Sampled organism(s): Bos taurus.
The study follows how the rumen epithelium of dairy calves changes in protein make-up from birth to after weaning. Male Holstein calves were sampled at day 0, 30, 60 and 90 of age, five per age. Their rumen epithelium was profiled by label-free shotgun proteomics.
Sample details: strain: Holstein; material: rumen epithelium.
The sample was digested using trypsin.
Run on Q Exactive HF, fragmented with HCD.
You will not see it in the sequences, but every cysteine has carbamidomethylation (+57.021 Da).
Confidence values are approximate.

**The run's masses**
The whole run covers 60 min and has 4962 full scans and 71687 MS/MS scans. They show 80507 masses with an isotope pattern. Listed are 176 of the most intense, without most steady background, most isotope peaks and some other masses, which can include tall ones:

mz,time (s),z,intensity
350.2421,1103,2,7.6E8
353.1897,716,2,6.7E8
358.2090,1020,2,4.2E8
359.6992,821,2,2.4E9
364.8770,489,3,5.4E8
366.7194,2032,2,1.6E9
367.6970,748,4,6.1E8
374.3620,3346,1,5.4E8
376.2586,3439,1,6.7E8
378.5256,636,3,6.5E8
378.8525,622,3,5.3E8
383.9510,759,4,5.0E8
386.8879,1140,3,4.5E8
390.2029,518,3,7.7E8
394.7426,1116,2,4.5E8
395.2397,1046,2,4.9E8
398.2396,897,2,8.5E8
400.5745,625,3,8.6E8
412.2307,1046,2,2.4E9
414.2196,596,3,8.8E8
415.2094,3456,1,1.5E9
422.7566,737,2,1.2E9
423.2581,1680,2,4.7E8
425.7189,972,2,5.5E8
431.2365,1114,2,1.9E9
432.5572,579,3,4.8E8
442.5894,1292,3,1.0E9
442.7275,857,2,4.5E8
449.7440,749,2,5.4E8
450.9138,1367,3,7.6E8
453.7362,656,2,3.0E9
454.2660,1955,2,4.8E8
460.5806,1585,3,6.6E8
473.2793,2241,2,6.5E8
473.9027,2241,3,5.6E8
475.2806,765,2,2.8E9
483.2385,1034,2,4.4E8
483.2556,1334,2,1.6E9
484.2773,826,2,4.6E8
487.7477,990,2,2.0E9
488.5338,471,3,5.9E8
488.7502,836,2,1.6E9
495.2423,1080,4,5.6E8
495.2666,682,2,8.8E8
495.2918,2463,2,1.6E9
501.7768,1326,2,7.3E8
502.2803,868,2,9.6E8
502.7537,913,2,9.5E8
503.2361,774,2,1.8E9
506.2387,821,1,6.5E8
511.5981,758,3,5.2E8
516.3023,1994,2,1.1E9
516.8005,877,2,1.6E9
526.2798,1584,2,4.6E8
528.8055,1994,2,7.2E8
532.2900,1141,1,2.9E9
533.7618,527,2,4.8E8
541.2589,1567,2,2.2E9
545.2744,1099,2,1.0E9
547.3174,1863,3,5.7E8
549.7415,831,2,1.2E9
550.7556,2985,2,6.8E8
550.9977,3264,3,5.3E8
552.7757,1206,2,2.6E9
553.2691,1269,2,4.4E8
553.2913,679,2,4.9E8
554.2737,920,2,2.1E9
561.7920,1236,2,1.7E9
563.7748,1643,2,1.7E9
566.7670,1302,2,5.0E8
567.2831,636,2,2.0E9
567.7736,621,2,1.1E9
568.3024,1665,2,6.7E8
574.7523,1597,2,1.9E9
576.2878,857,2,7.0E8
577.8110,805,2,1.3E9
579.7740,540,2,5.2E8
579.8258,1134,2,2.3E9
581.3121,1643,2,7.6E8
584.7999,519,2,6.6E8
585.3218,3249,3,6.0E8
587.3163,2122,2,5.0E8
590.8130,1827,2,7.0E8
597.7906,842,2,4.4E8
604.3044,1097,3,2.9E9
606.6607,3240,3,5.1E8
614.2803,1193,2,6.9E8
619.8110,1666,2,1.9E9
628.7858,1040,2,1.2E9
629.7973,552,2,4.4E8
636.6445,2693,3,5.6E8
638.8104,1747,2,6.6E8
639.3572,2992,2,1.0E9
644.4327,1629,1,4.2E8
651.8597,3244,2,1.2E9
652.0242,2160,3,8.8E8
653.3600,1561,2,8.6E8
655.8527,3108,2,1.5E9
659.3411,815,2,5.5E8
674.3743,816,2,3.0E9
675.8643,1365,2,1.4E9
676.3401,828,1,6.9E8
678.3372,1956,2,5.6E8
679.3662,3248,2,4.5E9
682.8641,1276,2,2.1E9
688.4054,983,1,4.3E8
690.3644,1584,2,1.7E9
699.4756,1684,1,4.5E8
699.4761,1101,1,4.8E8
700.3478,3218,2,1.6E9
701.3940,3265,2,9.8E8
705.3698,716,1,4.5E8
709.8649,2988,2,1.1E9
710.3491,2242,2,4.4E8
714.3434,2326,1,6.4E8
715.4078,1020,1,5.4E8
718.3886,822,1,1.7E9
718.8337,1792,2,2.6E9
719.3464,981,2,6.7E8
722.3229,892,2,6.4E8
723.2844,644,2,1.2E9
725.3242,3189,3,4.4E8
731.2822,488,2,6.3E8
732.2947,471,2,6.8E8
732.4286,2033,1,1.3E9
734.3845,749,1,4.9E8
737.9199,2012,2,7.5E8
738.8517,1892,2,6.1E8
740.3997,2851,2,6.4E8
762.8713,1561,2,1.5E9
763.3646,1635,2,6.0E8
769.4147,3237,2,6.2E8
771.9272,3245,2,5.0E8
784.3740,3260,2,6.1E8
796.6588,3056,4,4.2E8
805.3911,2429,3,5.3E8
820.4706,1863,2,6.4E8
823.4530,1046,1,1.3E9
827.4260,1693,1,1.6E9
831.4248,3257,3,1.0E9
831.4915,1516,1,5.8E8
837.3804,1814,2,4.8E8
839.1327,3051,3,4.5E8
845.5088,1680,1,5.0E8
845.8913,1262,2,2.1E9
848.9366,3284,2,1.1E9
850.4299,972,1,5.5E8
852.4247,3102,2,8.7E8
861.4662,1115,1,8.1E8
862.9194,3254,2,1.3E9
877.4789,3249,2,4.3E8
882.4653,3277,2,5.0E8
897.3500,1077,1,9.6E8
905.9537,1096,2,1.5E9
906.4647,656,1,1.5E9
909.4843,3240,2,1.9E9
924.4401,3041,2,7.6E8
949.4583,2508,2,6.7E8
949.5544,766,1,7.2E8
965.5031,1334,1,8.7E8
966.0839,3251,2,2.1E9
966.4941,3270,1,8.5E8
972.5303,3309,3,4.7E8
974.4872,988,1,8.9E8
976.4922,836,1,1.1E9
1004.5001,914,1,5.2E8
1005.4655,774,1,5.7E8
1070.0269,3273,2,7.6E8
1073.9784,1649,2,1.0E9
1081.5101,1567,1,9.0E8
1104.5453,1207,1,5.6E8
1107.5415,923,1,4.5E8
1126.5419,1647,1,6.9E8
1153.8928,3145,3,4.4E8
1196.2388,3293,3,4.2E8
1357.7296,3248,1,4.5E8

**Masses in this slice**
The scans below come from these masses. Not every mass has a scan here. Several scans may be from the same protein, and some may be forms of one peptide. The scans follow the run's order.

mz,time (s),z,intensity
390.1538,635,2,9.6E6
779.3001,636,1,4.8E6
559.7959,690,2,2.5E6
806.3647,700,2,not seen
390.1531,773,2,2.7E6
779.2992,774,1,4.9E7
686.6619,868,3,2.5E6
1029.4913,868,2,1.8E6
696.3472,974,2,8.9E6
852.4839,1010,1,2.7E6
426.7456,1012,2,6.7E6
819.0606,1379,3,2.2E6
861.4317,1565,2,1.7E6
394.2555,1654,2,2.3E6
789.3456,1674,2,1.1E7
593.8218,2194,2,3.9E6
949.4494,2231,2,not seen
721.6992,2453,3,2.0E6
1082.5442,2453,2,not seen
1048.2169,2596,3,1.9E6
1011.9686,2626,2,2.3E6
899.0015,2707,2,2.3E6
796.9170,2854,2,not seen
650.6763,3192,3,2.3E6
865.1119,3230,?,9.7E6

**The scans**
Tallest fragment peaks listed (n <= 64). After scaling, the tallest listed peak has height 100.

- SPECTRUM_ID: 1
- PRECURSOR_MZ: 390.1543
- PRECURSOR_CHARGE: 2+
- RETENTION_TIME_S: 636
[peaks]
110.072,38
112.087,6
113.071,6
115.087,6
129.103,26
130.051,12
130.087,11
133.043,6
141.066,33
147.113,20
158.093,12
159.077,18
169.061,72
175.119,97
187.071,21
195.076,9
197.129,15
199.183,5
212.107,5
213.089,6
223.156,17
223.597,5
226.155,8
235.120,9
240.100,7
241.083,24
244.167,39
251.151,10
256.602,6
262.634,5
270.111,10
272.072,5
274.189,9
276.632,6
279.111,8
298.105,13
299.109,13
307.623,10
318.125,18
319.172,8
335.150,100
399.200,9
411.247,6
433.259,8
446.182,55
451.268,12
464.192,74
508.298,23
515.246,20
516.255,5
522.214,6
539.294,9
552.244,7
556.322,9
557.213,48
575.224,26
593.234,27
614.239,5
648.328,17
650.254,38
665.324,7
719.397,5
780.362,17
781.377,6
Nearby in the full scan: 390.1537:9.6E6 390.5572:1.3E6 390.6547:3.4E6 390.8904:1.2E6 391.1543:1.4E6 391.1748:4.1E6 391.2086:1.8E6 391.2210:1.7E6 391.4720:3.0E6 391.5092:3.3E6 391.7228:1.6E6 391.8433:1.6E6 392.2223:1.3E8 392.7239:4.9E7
Assignments: y1 (147.113), y4 (464.192), y5 (593.234), y6 (650.254), b2 (187.071), y1-NH3 (130.087), y4-H2O (446.182), y4-H2O²⁺ (223.597), y5-H2O (575.224), b2-H2O (169.061), b3-H2O (298.105), a2 (159.077)
First choice: EGEDN[+0.9840]SK 90%
From: Desmoglein-1 (DSG1, Q03763)

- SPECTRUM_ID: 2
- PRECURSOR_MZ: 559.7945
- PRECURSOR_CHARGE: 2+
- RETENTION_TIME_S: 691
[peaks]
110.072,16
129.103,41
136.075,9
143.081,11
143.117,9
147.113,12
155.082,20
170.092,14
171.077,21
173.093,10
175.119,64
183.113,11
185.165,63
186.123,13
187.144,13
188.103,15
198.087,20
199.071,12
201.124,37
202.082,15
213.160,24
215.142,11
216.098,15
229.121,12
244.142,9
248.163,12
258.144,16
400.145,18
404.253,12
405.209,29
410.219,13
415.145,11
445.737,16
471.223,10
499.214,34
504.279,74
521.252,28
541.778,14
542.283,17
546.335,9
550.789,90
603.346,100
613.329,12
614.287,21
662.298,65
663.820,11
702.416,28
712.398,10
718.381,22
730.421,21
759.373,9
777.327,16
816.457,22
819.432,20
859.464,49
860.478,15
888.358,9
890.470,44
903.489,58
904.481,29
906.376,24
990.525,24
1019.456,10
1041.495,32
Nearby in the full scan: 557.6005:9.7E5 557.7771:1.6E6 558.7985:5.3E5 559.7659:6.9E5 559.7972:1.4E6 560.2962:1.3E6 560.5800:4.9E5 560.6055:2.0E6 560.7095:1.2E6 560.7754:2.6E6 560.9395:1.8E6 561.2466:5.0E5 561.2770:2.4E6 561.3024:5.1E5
Assignments: y1 (175.119), y3 (405.209), y4 (504.279), y5 (603.346), y6 (702.416), y7 (816.457), y8 (903.489), y9 (990.525), b2 (216.098), b2-H2O (198.087), b2-NH3 (199.071), b4-NH3 (400.145), b5-NH3 (499.214), a2 (188.103), precursor-H2O²⁺ (550.789)
First choice: QSSNVVVTER 99%
From: Desmoglein-1 (DSG1, Q03763)
Probably mixed in: VLEDPSDDTK (2+), giving y1 (147.113), b2 (213.160), y2 (248.163), y6 (662.298), y7 (777.327), y8 (906.376), y9 (1019.456)

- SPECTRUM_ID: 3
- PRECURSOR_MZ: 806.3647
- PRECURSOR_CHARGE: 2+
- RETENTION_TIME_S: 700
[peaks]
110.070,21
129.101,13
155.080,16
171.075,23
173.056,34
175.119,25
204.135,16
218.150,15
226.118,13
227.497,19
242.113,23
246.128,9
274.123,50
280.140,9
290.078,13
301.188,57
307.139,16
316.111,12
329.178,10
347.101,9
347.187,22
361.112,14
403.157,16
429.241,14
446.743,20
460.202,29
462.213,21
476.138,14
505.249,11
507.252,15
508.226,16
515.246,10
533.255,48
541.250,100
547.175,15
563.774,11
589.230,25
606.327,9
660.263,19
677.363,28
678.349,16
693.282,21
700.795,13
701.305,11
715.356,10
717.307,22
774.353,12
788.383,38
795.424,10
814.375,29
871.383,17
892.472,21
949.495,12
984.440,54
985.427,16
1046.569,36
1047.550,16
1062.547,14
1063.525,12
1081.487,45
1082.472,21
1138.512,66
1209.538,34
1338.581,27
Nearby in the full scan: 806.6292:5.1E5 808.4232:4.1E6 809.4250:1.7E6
Assignments: y1 (175.119), y9 (1138.512), y10 (1209.538), y11 (1338.581), b2 (274.123), b3 (403.157), a2 (246.128)
First choice: CLEACLISEETMR 25%
From: a variant or close relative of Complement factor H (CFH, Q28085), if the peptide is right

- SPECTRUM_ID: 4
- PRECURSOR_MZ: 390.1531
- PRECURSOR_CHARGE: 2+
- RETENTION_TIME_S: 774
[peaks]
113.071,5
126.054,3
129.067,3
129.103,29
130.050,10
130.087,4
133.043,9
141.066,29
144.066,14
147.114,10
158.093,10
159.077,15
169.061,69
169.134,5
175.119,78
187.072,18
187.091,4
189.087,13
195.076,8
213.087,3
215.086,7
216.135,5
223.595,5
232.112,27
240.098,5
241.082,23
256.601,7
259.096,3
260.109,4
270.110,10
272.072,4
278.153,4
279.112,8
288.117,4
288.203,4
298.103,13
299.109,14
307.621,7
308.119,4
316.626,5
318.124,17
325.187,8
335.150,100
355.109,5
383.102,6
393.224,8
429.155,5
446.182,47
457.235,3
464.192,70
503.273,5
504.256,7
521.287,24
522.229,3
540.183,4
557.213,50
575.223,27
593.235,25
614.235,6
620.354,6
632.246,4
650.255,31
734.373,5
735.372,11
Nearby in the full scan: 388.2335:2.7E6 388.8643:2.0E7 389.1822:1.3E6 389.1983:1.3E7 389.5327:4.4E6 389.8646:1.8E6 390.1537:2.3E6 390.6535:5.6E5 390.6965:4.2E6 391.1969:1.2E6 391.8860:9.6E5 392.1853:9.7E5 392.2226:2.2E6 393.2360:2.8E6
The same precursor as scan 1, but 2 min later. Recurring here: scan 1's b2, y1, y4, y5 and y6.
Assignments: y1 (147.114), y4 (464.192), y5 (593.235), y6 (650.255), b2 (187.072), y1-NH3 (130.087), y2-H2O (216.135), y4-H2O (446.182), y4-H2O²⁺ (223.595), y5-H2O (575.223), y6-H2O (632.246), y6-H2O²⁺ (316.626), b2-H2O (169.061), b3-H2O (298.103), a2 (159.077), a3 (288.117)
First choice: EGEDN[+0.9840]SK 85%
From: Desmoglein-1 (DSG1, Q03763)

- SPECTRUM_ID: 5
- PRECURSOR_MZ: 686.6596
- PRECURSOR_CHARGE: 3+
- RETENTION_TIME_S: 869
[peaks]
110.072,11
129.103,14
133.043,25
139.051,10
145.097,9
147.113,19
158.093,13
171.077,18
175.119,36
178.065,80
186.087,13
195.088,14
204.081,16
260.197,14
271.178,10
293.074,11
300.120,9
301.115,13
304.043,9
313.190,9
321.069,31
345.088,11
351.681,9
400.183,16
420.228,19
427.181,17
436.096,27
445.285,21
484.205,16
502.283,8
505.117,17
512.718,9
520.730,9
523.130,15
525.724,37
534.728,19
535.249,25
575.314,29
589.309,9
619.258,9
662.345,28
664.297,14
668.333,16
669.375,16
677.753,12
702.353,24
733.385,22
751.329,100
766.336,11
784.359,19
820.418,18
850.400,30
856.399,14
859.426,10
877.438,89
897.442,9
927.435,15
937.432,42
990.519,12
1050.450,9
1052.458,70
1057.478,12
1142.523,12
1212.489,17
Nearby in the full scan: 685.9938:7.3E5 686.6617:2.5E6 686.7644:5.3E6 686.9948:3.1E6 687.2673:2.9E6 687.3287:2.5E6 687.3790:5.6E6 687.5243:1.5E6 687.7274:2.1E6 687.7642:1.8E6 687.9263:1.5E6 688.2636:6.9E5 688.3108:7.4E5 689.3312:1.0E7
Assignments: y1 (175.119), y5 (575.314), y6 (662.345), y7 (733.385), y8 (820.418), y9 (877.438), y10 (990.519), b6 (619.258), b8²⁺ (427.181), b9²⁺ (484.205), b10²⁺ (534.728), y1-NH3 (158.093), y9-H2O (859.426), b10-H2O²⁺ (525.724), imm. H (110.072)
First choice: GSAEHHFSNTLGSASPTTTR 99%
From: Desmoglein-1 (DSG1, Q03763)
Probably mixed in: CCDSVSEDCIK (2+), giving y1 (147.113), y2 (260.197), b2 (321.069), y3 (420.228), b3 (436.096), b4 (523.130), y5 (664.297), y6 (751.329), y7 (850.400), y8 (937.432), y9 (1052.458), y10 (1212.489)

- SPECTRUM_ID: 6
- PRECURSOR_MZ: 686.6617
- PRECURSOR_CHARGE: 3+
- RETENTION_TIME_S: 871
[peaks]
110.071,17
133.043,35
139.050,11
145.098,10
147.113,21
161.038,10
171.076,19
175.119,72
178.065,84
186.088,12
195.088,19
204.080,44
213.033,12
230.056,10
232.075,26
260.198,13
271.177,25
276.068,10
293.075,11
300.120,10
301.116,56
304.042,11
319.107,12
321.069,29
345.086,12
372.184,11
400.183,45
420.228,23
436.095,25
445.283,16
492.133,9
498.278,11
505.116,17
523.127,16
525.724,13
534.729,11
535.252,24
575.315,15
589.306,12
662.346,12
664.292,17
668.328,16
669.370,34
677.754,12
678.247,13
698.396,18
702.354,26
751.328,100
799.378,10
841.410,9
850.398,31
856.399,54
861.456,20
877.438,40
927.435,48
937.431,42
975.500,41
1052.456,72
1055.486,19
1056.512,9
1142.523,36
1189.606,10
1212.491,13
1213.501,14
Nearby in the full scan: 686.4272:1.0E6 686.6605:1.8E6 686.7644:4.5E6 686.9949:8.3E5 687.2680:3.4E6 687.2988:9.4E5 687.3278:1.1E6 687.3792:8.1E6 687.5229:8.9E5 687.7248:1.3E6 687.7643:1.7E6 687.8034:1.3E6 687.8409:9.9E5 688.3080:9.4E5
The same precursor as scan 5 and at about the same time. Recurring here: that scan's b10²⁺, y1, y5, y6 and y9.
Assignments: y1 (175.119), y5 (575.315), y6 (662.346), y9 (877.438), b10²⁺ (534.729), b10-H2O²⁺ (525.724), imm. H (110.071)
First choice: GSAEHHFSNTLGSASPTTTR 90%
From: Desmoglein-1 (DSG1, Q03763)
Probably mixed in: CCDSVSEDCIK (2+), giving y1 (147.113), y2 (260.198), b2 (321.069), y3 (420.228), b3 (436.095), b4 (523.127), y4 (535.252), y6 (751.328), y7 (850.398), y8 (937.431), y9 (1052.456), y10 (1212.491)

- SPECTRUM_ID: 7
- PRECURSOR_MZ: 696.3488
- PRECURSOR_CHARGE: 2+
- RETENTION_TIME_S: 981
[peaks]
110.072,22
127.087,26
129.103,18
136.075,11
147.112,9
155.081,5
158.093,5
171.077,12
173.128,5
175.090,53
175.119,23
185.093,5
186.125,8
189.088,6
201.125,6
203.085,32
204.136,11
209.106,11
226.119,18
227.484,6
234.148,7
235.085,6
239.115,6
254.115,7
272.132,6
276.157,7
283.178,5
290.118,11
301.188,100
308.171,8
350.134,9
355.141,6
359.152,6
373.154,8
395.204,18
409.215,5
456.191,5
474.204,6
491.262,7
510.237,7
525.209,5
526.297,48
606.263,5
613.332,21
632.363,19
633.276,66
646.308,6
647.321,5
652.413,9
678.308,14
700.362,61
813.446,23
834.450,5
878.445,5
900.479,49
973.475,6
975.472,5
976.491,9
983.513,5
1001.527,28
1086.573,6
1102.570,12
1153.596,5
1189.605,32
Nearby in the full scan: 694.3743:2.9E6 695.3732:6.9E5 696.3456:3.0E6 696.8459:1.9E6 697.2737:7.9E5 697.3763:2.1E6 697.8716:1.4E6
Assignments: y1 (147.112), y2 (204.136), y3 (301.188), y5 (526.297), y6 (613.332), y7 (700.362), y8 (813.446), y9 (900.479), y10 (1001.527), y11 (1102.570), y12 (1189.605), b2 (203.085), b3 (290.118), y1-H2O (129.103), y2-H2O (186.125), y3-H2O (283.178), y10-H2O (983.513), b4-H2O (373.154), b5-H2O (474.204), a2 (175.090), PG-CO internal (127.087), PG internal (155.081), ST-H2O internal (171.077), SI-CO internal (173.128), SP internal (185.093), ST internal (189.088), SI internal (201.125), PQ internal (226.119)
First choice: AMSTTSISSPQPGK 99%
From: Drebrin-like protein (DBNL, A6H7G2)

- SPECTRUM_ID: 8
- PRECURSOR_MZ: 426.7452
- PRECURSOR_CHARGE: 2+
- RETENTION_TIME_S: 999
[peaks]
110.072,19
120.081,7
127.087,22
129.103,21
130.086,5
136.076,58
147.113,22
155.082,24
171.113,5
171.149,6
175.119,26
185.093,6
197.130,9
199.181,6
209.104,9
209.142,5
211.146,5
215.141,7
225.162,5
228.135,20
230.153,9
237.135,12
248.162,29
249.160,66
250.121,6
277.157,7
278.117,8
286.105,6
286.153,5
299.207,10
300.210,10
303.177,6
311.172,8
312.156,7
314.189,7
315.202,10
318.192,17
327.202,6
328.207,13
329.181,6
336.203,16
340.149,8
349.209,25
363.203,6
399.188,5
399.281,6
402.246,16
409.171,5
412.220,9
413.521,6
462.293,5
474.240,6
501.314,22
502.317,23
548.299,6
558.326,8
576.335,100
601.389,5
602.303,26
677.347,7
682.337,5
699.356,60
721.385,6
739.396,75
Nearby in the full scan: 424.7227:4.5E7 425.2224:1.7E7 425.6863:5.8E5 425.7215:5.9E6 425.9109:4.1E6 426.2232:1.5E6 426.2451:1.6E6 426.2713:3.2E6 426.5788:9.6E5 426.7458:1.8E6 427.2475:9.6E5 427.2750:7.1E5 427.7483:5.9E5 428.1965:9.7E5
Assignments: y1 (147.113), y2 (248.162), y3 (349.209), y4 (462.293), y6 (576.335), y7 (739.396), b2 (277.157), y1-H2O (129.103), y1-NH3 (130.086), y2-H2O (230.153), y6-H2O (558.326), y7-H2O (721.385), a2 (249.160), GL internal (171.113), LT-H2O internal (197.130), LT internal (215.141), GGL internal (228.135), YGG internal (278.117), GGLT internal (329.181), imm. Y (136.076)
First choice: IYGGLTTK 99%
From: Programmed cell death 6-interacting protein (PDCD6IP, E1BKM4)

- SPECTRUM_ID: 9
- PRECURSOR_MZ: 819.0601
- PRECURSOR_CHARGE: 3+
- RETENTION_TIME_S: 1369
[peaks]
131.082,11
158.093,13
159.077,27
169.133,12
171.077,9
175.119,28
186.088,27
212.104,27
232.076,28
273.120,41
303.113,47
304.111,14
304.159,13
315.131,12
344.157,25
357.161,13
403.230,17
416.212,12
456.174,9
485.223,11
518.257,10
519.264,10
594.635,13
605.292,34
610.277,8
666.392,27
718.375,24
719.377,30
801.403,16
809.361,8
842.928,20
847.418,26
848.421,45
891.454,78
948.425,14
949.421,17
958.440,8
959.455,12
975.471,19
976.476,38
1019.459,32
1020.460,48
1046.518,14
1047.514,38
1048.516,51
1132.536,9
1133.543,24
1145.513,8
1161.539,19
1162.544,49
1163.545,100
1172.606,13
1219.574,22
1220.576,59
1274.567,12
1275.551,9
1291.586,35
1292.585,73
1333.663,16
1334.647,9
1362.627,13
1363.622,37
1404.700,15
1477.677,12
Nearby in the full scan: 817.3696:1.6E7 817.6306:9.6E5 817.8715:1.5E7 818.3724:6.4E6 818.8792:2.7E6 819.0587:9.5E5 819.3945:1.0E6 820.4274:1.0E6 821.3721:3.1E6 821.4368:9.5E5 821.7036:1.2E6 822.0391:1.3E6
Assignments: y1 (175.119), y6 (666.392), y12 (1172.606), y17²⁺ (842.928), y18²⁺ (891.454), y1-NH3 (158.093), b2-H2O (171.077), b23-NH3²⁺ (1132.536)
First choice: STEPVCPPQGTEPTGGGHPPISPR 60%
From: Desmoglein-1 (DSG1, Q03763), if the peptide is right

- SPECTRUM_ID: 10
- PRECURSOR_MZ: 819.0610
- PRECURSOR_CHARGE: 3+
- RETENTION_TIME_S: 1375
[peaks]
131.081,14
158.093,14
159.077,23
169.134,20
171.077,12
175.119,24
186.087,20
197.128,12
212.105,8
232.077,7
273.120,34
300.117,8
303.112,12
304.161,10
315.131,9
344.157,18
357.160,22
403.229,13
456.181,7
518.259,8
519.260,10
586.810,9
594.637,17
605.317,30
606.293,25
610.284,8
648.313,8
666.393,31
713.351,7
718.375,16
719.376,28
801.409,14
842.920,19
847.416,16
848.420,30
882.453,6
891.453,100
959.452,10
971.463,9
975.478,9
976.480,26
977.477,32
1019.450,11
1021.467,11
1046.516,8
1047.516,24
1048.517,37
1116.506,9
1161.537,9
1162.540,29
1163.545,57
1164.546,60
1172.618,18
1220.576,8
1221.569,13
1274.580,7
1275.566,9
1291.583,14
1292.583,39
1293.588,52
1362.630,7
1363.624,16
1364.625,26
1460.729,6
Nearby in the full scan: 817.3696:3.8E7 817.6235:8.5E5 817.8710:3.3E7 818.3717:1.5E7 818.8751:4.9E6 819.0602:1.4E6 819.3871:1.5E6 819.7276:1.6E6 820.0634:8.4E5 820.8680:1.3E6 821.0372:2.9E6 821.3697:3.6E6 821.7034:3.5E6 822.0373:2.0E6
Assignments: y1 (175.119), y6 (666.393), y12 (1172.618), y12²⁺ (586.810), y17²⁺ (842.920), y18²⁺ (891.453), y19²⁺ (971.463), y21³⁺ (713.351), y1-NH3 (158.093), y18-H2O²⁺ (882.453), b2-H2O (171.077), b3-H2O (300.117), TGGG internal (273.120), PVC internal (357.160), PPQGTE internal (610.284)
First choice: STEPVCPPQGTEPTGGGHPPISPR 90%
From: Desmoglein-1 (DSG1, Q03763)

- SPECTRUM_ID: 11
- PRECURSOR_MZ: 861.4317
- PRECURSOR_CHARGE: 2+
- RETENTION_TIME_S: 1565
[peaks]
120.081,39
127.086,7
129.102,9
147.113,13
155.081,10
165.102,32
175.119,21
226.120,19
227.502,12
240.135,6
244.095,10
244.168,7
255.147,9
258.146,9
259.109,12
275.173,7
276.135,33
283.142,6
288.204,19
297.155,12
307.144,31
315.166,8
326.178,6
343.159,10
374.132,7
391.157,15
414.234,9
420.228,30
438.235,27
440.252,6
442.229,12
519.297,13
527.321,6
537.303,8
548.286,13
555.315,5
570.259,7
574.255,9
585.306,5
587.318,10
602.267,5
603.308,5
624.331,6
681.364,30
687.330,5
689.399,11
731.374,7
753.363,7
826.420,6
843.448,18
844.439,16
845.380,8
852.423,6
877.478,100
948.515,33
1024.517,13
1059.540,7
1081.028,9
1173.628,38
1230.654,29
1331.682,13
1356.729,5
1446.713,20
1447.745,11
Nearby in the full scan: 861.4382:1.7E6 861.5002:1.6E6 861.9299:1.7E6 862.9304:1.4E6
Assignments: y1 (147.113), y2 (275.173), y3 (438.235), y4 (537.303), y5 (624.331), y6 (681.364), y8 (877.478), y9 (948.515), y11 (1173.628), y11²⁺ (587.318), y12 (1230.654), y13 (1331.682), y14 (1446.713), b2 (276.135), b3 (391.157), b8 (845.380), y1-H2O (129.102), y2-NH3 (258.146), y4-H2O (519.297), y10-NH3 (1059.540), b2-NH3 (259.109), b3-NH3 (374.132), precursor-H2O²⁺ (852.423), GP-CO internal (127.086), GP internal (155.081), PQ internal (226.120), QD internal (244.095), GPQ internal (283.142), PQA internal (297.155), PVGSV internal (440.252), imm. F (120.081)
First choice: FQDTGPQAPVGSVYQK 99%
From: Drebrin-like protein (DBNL, A6H7G2)

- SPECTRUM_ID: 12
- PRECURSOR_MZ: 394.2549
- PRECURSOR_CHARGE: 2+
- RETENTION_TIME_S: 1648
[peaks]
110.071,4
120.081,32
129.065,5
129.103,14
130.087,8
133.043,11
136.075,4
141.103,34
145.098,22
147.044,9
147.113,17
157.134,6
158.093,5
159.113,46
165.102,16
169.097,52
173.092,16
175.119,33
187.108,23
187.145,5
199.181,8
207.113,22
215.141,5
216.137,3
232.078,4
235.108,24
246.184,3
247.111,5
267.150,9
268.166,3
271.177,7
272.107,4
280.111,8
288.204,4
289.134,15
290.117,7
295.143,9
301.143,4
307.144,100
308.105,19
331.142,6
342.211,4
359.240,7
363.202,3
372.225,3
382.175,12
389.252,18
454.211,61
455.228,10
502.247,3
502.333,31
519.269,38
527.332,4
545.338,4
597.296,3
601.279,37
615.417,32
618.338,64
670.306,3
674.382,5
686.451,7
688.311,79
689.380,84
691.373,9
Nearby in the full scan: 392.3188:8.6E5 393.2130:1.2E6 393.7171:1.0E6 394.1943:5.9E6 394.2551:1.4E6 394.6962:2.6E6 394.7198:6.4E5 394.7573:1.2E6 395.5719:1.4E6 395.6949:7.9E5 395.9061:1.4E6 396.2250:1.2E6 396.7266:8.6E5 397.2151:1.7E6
Assignments: y1 (175.119), y2 (288.204), y3 (389.252), y4 (502.333), y5 (615.417), y6 (686.451), b2 (173.092), y1-NH3 (158.093), y2-NH3 (271.177), y3-NH3 (372.225), b3-H2O (268.166), a2 (145.098)
First choice: TAIITLR 98%
From: Desmoglein-1 (DSG1, Q03763)

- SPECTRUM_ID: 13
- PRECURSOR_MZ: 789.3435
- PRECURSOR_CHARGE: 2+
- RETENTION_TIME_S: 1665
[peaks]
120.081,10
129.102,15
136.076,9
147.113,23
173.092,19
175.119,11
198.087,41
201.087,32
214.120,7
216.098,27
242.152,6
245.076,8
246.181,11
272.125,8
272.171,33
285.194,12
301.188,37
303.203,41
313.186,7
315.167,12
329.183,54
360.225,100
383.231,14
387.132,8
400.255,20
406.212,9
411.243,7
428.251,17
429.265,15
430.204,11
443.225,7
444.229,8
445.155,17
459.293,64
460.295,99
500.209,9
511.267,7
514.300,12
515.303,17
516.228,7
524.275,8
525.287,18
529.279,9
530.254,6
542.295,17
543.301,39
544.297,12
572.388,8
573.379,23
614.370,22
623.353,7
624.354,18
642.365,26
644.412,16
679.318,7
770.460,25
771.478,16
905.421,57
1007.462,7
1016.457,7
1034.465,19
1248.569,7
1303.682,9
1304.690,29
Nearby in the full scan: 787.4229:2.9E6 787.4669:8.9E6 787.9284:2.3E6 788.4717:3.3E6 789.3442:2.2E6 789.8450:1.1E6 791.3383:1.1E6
Assignments: y1 (147.113), y3 (406.212), y7 (905.421), y8 (1034.465), y10 (1248.569), b2 (201.087), b4 (445.155), y1-H2O (129.102), y8-H2O (1016.457), a2 (173.092)
First choice: AEEDVEPECIMQK 99%
From: Drebrin-like protein (DBNL, A6H7G2)

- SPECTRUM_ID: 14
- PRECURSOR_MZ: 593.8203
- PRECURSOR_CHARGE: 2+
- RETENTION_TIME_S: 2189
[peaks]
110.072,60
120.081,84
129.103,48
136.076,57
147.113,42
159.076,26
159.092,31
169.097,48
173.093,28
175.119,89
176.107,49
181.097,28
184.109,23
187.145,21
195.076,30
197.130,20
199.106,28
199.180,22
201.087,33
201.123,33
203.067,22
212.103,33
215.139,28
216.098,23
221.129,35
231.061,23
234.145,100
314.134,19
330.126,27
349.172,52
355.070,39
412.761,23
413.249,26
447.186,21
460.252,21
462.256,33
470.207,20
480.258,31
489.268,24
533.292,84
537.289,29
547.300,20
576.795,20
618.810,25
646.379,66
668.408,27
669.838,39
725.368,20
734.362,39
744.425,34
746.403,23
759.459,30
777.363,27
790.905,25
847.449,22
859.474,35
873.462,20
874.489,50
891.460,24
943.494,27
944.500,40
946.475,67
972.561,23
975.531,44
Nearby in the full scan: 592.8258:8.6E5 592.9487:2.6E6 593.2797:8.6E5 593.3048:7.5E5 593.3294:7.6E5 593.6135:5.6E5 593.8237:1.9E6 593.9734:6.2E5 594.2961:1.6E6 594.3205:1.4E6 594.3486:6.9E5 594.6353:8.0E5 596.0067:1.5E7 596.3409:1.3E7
Assignments: y1 (147.113), y2 (234.145), y3 (349.172), y4 (462.256), y5 (533.292), y6 (646.379), y7 (759.459), y8 (874.489), y9 (975.531), b2 (212.103), y1-H2O (129.103), b2-NH3 (195.076), a2 (184.109), PTD internal (314.134)
First choice: NPTDLLAIDSK 99%
From: Desmoglein-1 (DSG1, Q03763)

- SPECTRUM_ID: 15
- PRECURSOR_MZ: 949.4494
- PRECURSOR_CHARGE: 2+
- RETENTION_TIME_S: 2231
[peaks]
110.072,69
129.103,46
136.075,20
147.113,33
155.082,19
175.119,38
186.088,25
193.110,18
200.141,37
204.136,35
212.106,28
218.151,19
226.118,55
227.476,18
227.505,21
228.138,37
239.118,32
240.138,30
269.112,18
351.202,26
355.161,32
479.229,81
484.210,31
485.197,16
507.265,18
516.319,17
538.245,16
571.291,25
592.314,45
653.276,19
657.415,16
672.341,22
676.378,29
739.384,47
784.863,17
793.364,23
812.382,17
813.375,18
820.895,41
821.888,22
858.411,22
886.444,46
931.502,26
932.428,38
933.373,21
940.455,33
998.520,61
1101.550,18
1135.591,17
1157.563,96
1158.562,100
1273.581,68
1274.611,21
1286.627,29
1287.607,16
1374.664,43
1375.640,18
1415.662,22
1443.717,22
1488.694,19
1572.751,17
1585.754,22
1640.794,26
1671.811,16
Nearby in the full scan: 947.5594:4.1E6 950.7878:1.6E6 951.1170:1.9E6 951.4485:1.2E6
Assignments: y1 (147.113), y2 (204.136), y3 (351.202), y5 (571.291), y6 (672.341), y7 (858.411), y10 (1157.563), y11 (1286.627), y12 (1415.662), y14 (1640.794), y14²⁺ (820.895), y1-H2O (129.103), y14-NH3²⁺ (812.382), b2-H2O (240.138), precursor-H2O²⁺ (940.455), PQE internal (355.161), PQEE internal (484.210), imm. Y (136.075), y10 13C (1158.562)
First choice: EKPQEEPTTWTGYFGK 99%
From: WD repeat domain phosphoinositide-interacting protein 2 (WIPI2, A0AAA9T7B5)

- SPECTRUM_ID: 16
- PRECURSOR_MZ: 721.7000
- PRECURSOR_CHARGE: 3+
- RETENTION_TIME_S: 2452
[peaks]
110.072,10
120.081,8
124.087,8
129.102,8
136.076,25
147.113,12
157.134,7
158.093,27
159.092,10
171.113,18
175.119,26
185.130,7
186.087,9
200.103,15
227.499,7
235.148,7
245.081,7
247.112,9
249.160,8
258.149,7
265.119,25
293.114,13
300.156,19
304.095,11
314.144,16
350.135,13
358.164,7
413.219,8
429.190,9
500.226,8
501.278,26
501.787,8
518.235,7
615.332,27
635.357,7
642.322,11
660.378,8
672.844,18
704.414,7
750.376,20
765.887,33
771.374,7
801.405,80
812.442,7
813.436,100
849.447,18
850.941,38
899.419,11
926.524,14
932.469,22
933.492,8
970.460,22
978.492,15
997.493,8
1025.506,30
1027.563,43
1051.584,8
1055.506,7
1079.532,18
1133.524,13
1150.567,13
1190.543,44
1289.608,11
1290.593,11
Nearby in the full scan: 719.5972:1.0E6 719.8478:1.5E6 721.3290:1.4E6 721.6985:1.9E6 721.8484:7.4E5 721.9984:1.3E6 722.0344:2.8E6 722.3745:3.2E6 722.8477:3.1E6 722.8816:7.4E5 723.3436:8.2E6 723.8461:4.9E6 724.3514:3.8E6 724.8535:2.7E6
Assignments: y1 (175.119), y9²⁺ (501.278), y11²⁺ (615.332), y12²⁺ (672.844), y13²⁺ (765.887), y14²⁺ (801.405), y15²⁺ (850.941), y16²⁺ (932.469), y18²⁺ (1025.506), b2 (171.113), b3 (300.156), y1-NH3 (158.093), GEY internal (350.135), imm. Y (136.076), imm. W (159.092)
First choice: IGEYVAWDLDANRPSTTVR 99%
From: Desmoglein-1 (DSG1, Q03763)
Probably mixed in: NAQAIEDMVGYAQETQHEK (3+), giving y1 (147.113), b2 (186.087), b3 (314.144), y5 (642.322), y7 (899.419), y8 (970.460), y9 (1133.524), y10 (1190.543), y11 (1289.608)

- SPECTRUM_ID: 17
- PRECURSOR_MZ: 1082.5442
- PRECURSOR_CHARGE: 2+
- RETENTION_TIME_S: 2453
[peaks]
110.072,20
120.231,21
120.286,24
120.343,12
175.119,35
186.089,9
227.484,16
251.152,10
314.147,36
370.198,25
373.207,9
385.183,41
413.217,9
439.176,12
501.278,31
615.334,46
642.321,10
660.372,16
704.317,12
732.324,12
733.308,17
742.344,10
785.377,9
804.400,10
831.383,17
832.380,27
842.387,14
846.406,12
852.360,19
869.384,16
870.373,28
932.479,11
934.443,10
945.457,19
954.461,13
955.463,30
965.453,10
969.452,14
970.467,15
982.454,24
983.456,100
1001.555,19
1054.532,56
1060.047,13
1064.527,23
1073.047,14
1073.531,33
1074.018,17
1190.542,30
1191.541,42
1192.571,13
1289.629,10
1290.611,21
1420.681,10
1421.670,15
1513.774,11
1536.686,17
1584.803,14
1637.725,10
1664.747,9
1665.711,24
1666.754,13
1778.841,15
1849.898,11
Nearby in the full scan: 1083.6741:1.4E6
Assignments: y1 (175.119), y6 (660.372), y9 (1001.555), y9²⁺ (501.278), y11²⁺ (615.334), y16²⁺ (932.479), b8 (934.443), b17²⁺ (945.457), y14-NH3 (1584.803), precursor-H2O²⁺ (1073.047), precursor-NH3²⁺ (1073.531)
First choice: IGEYVAWDLDANRPSTTVR at M+1 75%
From: Desmoglein-1 (DSG1, Q03763), if the peptide is right

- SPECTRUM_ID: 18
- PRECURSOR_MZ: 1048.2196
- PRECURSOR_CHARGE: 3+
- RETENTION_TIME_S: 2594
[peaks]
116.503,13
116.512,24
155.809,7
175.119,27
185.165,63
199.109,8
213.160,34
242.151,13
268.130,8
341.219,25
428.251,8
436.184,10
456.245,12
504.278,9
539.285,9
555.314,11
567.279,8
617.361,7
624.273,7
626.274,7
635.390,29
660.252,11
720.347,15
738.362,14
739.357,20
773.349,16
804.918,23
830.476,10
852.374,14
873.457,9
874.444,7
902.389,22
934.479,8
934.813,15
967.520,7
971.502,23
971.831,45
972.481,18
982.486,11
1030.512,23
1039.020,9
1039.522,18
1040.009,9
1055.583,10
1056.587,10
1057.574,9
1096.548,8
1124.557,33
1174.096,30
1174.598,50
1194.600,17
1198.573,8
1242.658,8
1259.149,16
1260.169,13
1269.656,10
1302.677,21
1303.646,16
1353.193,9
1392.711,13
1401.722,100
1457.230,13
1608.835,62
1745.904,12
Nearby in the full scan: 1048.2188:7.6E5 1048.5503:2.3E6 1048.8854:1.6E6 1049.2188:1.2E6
Assignments: y1 (175.119), y4 (504.278), y5 (617.361), y7 (830.476), y8 (967.520), y11 (1269.656), y14 (1608.835), y14²⁺ (804.918), y15 (1745.904), y15²⁺ (873.457), y17²⁺ (982.486), y18²⁺ (1039.020), y20²⁺ (1124.557), y21²⁺ (1174.096), y23²⁺ (1259.149), y24²⁺ (1302.677), y25²⁺ (1353.193), y26²⁺ (1401.722), y26³⁺ (934.813), b2 (213.160), b3 (341.219), y18-NH3²⁺ (1030.512), y26-H2O²⁺ (1392.711), y27-NH3²⁺ (1457.230), a2 (185.165), PT internal (199.109), IQ internal (242.151), PTSGI internal (456.245), PTSGIV internal (555.314), y18²⁺ 13C (1039.522), y21²⁺ 13C (1174.598)
First choice: VIQPTSGIVGNLSMHPELSNTHNVIVTER 99%
From: Desmoglein-1 (DSG1, Q03763)

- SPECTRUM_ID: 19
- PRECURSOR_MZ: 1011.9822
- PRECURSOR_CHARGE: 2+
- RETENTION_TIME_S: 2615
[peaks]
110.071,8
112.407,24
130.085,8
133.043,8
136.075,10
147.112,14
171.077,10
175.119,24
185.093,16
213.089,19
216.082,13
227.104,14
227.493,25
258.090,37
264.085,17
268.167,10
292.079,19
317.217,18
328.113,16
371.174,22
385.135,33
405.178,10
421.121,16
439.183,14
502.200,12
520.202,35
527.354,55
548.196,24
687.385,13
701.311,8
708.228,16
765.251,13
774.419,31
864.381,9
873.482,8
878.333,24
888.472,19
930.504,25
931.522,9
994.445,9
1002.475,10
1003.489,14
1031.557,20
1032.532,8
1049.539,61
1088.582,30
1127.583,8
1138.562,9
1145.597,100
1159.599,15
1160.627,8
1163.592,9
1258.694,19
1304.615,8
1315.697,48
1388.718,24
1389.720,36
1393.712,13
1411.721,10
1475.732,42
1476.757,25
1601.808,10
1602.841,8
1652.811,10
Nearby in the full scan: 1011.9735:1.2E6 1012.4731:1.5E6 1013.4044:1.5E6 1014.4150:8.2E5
Assignments: y1 (147.112), y9 (1088.582), y10 (1159.599), y12 (1393.712), y14 (1652.811), b2 (258.090), b3 (371.174), b6 (701.311), b7 (864.381), y1-NH3 (130.085), precursor-NH3²⁺ (1003.489), imm. H (110.071), imm. C(cam) (133.043), imm. Y (136.075)
First choice: PCIMQAYAEYHQSILAK 70%
From: Programmed cell death 6-interacting protein (PDCD6IP, E1BKM4), if the peptide is right

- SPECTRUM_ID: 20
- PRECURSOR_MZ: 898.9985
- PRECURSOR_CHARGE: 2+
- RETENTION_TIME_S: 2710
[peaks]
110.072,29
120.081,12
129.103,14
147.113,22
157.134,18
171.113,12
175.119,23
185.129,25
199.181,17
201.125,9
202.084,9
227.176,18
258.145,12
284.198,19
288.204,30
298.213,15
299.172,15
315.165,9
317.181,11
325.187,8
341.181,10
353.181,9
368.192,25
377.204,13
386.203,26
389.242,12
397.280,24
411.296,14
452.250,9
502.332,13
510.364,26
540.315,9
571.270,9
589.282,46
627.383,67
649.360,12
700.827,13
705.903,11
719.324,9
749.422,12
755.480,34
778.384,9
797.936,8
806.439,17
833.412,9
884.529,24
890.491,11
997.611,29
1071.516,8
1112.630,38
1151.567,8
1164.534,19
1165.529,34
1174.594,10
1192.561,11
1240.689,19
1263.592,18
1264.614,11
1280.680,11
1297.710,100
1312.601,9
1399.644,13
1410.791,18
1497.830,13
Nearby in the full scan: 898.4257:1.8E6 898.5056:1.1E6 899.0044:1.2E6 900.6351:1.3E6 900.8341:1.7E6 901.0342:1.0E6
Assignments: y1 (175.119), y2 (288.204), y5 (627.383), y6 (755.480), y7 (884.529), y8 (997.611), y9 (1112.630), y10 (1240.689), y11 (1297.710), y11²⁺ (649.360), y12 (1410.791), y12²⁺ (705.903), y13 (1497.830), y13²⁺ (749.422), y14²⁺ (806.439), b2 (185.129), b3 (299.172), b4 (386.203), y11-NH3 (1280.680), y14-NH3²⁺ (797.936), b4-H2O (368.192), a2 (157.134), LG internal (171.113), SL internal (201.125), NS internal (202.084), EK internal (258.145), LNS internal (315.165)
First choice: ALNSLGQDLEKPLELR at M+1 99%
From: Desmoglein-1 (DSG1, Q03763)

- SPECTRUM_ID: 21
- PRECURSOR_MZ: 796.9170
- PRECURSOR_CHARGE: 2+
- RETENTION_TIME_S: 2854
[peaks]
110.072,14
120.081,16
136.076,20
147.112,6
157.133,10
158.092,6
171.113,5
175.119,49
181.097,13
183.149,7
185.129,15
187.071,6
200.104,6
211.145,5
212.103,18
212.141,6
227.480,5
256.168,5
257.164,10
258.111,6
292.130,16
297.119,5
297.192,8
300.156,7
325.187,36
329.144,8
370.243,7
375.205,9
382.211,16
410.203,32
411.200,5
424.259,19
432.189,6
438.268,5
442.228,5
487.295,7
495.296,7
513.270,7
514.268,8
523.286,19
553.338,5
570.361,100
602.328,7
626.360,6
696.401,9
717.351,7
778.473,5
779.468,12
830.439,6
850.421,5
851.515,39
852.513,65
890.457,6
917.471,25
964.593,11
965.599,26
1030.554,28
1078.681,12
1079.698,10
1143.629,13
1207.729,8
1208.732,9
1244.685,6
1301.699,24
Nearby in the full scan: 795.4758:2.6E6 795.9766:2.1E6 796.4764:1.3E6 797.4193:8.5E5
Assignments: y1 (175.119), y4 (487.295), y5 (602.328), y6 (717.351), y7 (830.439), y8 (917.471), y9 (1030.554), y10 (1143.629), y11 (1244.685), y12 (1301.699), b2 (292.130), y1-NH3 (158.092), b4-H2O (432.189), DAL internal (300.156), imm. Y (136.076)
First choice: YQGTILSIDDALQR 99%
From: Desmoglein-1 (DSG1, Q03763)
Probably mixed in: ALAQEILPQAPIAVR (2+), giving b2 (185.129), b3 (256.168), b5 (513.270), y8 (851.515), y9 (964.593)

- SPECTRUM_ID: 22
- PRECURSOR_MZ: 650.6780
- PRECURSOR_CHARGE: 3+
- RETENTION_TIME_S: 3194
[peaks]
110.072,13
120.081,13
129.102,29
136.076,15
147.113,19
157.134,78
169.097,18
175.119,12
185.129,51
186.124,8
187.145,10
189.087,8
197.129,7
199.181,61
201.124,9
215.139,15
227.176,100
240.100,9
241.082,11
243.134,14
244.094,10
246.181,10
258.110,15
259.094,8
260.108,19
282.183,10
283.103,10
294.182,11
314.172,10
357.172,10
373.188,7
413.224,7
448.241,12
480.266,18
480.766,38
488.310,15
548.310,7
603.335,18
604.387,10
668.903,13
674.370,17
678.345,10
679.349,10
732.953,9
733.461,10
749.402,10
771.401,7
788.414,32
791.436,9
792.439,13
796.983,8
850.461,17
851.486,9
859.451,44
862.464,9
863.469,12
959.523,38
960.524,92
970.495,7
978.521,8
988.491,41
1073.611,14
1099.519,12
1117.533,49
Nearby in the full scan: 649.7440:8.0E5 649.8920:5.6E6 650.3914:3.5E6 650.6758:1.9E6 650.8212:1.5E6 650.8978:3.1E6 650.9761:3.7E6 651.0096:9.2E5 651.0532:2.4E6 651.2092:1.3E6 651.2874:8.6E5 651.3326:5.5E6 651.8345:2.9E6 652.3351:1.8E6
Assignments: y1 (147.113), y2 (294.182), y7 (850.461), y8 (978.521), y11²⁺ (603.335), y14²⁺ (788.414), b2 (189.087), y1-H2O (129.102), y8-H2O (960.524), y8-H2O²⁺ (480.766), y9-H2O (1073.611), b3-H2O (258.110), b4-H2O (357.172), imm. F (120.081)
First choice: STSVIEQGGIQTVDQLFK 90%
From: Programmed cell death 6-interacting protein (PDCD6IP, E1BKM4)
Probably mixed in: ILIPALMVTAEK (2+), giving b2 (227.176), y4 (448.241), y6 (678.345), y7 (791.436), y8 (862.464), y9 (959.523)

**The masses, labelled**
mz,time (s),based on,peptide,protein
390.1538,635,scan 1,EGEDN[+0.9840]SK,DSG1
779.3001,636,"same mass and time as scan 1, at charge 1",EGEDN[+0.9840]SK,DSG1
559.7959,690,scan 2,QSSNVVVTER,DSG1
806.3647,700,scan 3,CLEACLISEETMR (only a guess),"a variant or close relative of CFH, if the peptide is right"
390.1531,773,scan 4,EGEDN[+0.9840]SK,DSG1
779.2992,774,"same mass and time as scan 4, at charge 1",EGEDN[+0.9840]SK,DSG1
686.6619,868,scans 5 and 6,GSAEHHFSNTLGSASPTTTR,DSG1
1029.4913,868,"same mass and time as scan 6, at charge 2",GSAEHHFSNTLGSASPTTTR,DSG1
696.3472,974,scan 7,AMSTTSISSPQPGK,DBNL
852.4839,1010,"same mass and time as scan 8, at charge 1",IYGGLTTK,PDCD6IP
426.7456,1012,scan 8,IYGGLTTK,PDCD6IP
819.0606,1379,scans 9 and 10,STEPVCPPQGTEPTGGGHPPISPR,DSG1
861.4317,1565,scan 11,FQDTGPQAPVGSVYQK,DBNL
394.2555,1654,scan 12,TAIITLR,DSG1
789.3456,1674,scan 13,AEEDVEPECIMQK,DBNL
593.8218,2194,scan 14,NPTDLLAIDSK,DSG1
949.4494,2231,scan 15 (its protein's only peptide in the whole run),EKPQEEPTTWTGYFGK,WIPI2 (rests on one peptide)
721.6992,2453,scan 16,IGEYVAWDLDANRPSTTVR,DSG1
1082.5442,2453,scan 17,IGEYVAWDLDANRPSTTVR at M+1 (uncertain),"DSG1, if the peptide is right"
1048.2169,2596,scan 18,VIQPTSGIVGNLSMHPELSNTHNVIVTER,DSG1
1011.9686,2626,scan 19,PCIMQAYAEYHQSILAK (uncertain),"PDCD6IP, if the peptide is right"
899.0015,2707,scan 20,ALNSLGQDLEKPLELR at M+1,DSG1
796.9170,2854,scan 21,YQGTILSIDDALQR,DSG1
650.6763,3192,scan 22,STSVIEQGGIQTVDQLFK,PDCD6IP
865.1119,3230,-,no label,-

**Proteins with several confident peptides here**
- Scans 1, 2, 4, 5, 6, 10, 12, 14, 16, 18, 20 and 21: 10 peptides of Desmoglein-1 (DSG1, Q03763). These scans cover residues 60-66, 129-144, 404-422, 428-445, 460-473, 785-808, 922-960 and 1011-1030 of its 1043 residues. Scans 9 and 17 may belong here too.
- Scans 7, 11 and 13: 3 peptides of Drebrin-like protein (DBNL, A6H7G2). These scans cover residues 119-131, 149-164 and 264-277 of its 423 residues.
- Scans 8 and 22: 2 peptides of Programmed cell death 6-interacting protein (PDCD6IP, E1BKM4). These scans cover residues 426-443 and 612-619 of its 880 residues. Scan 19 may belong here too.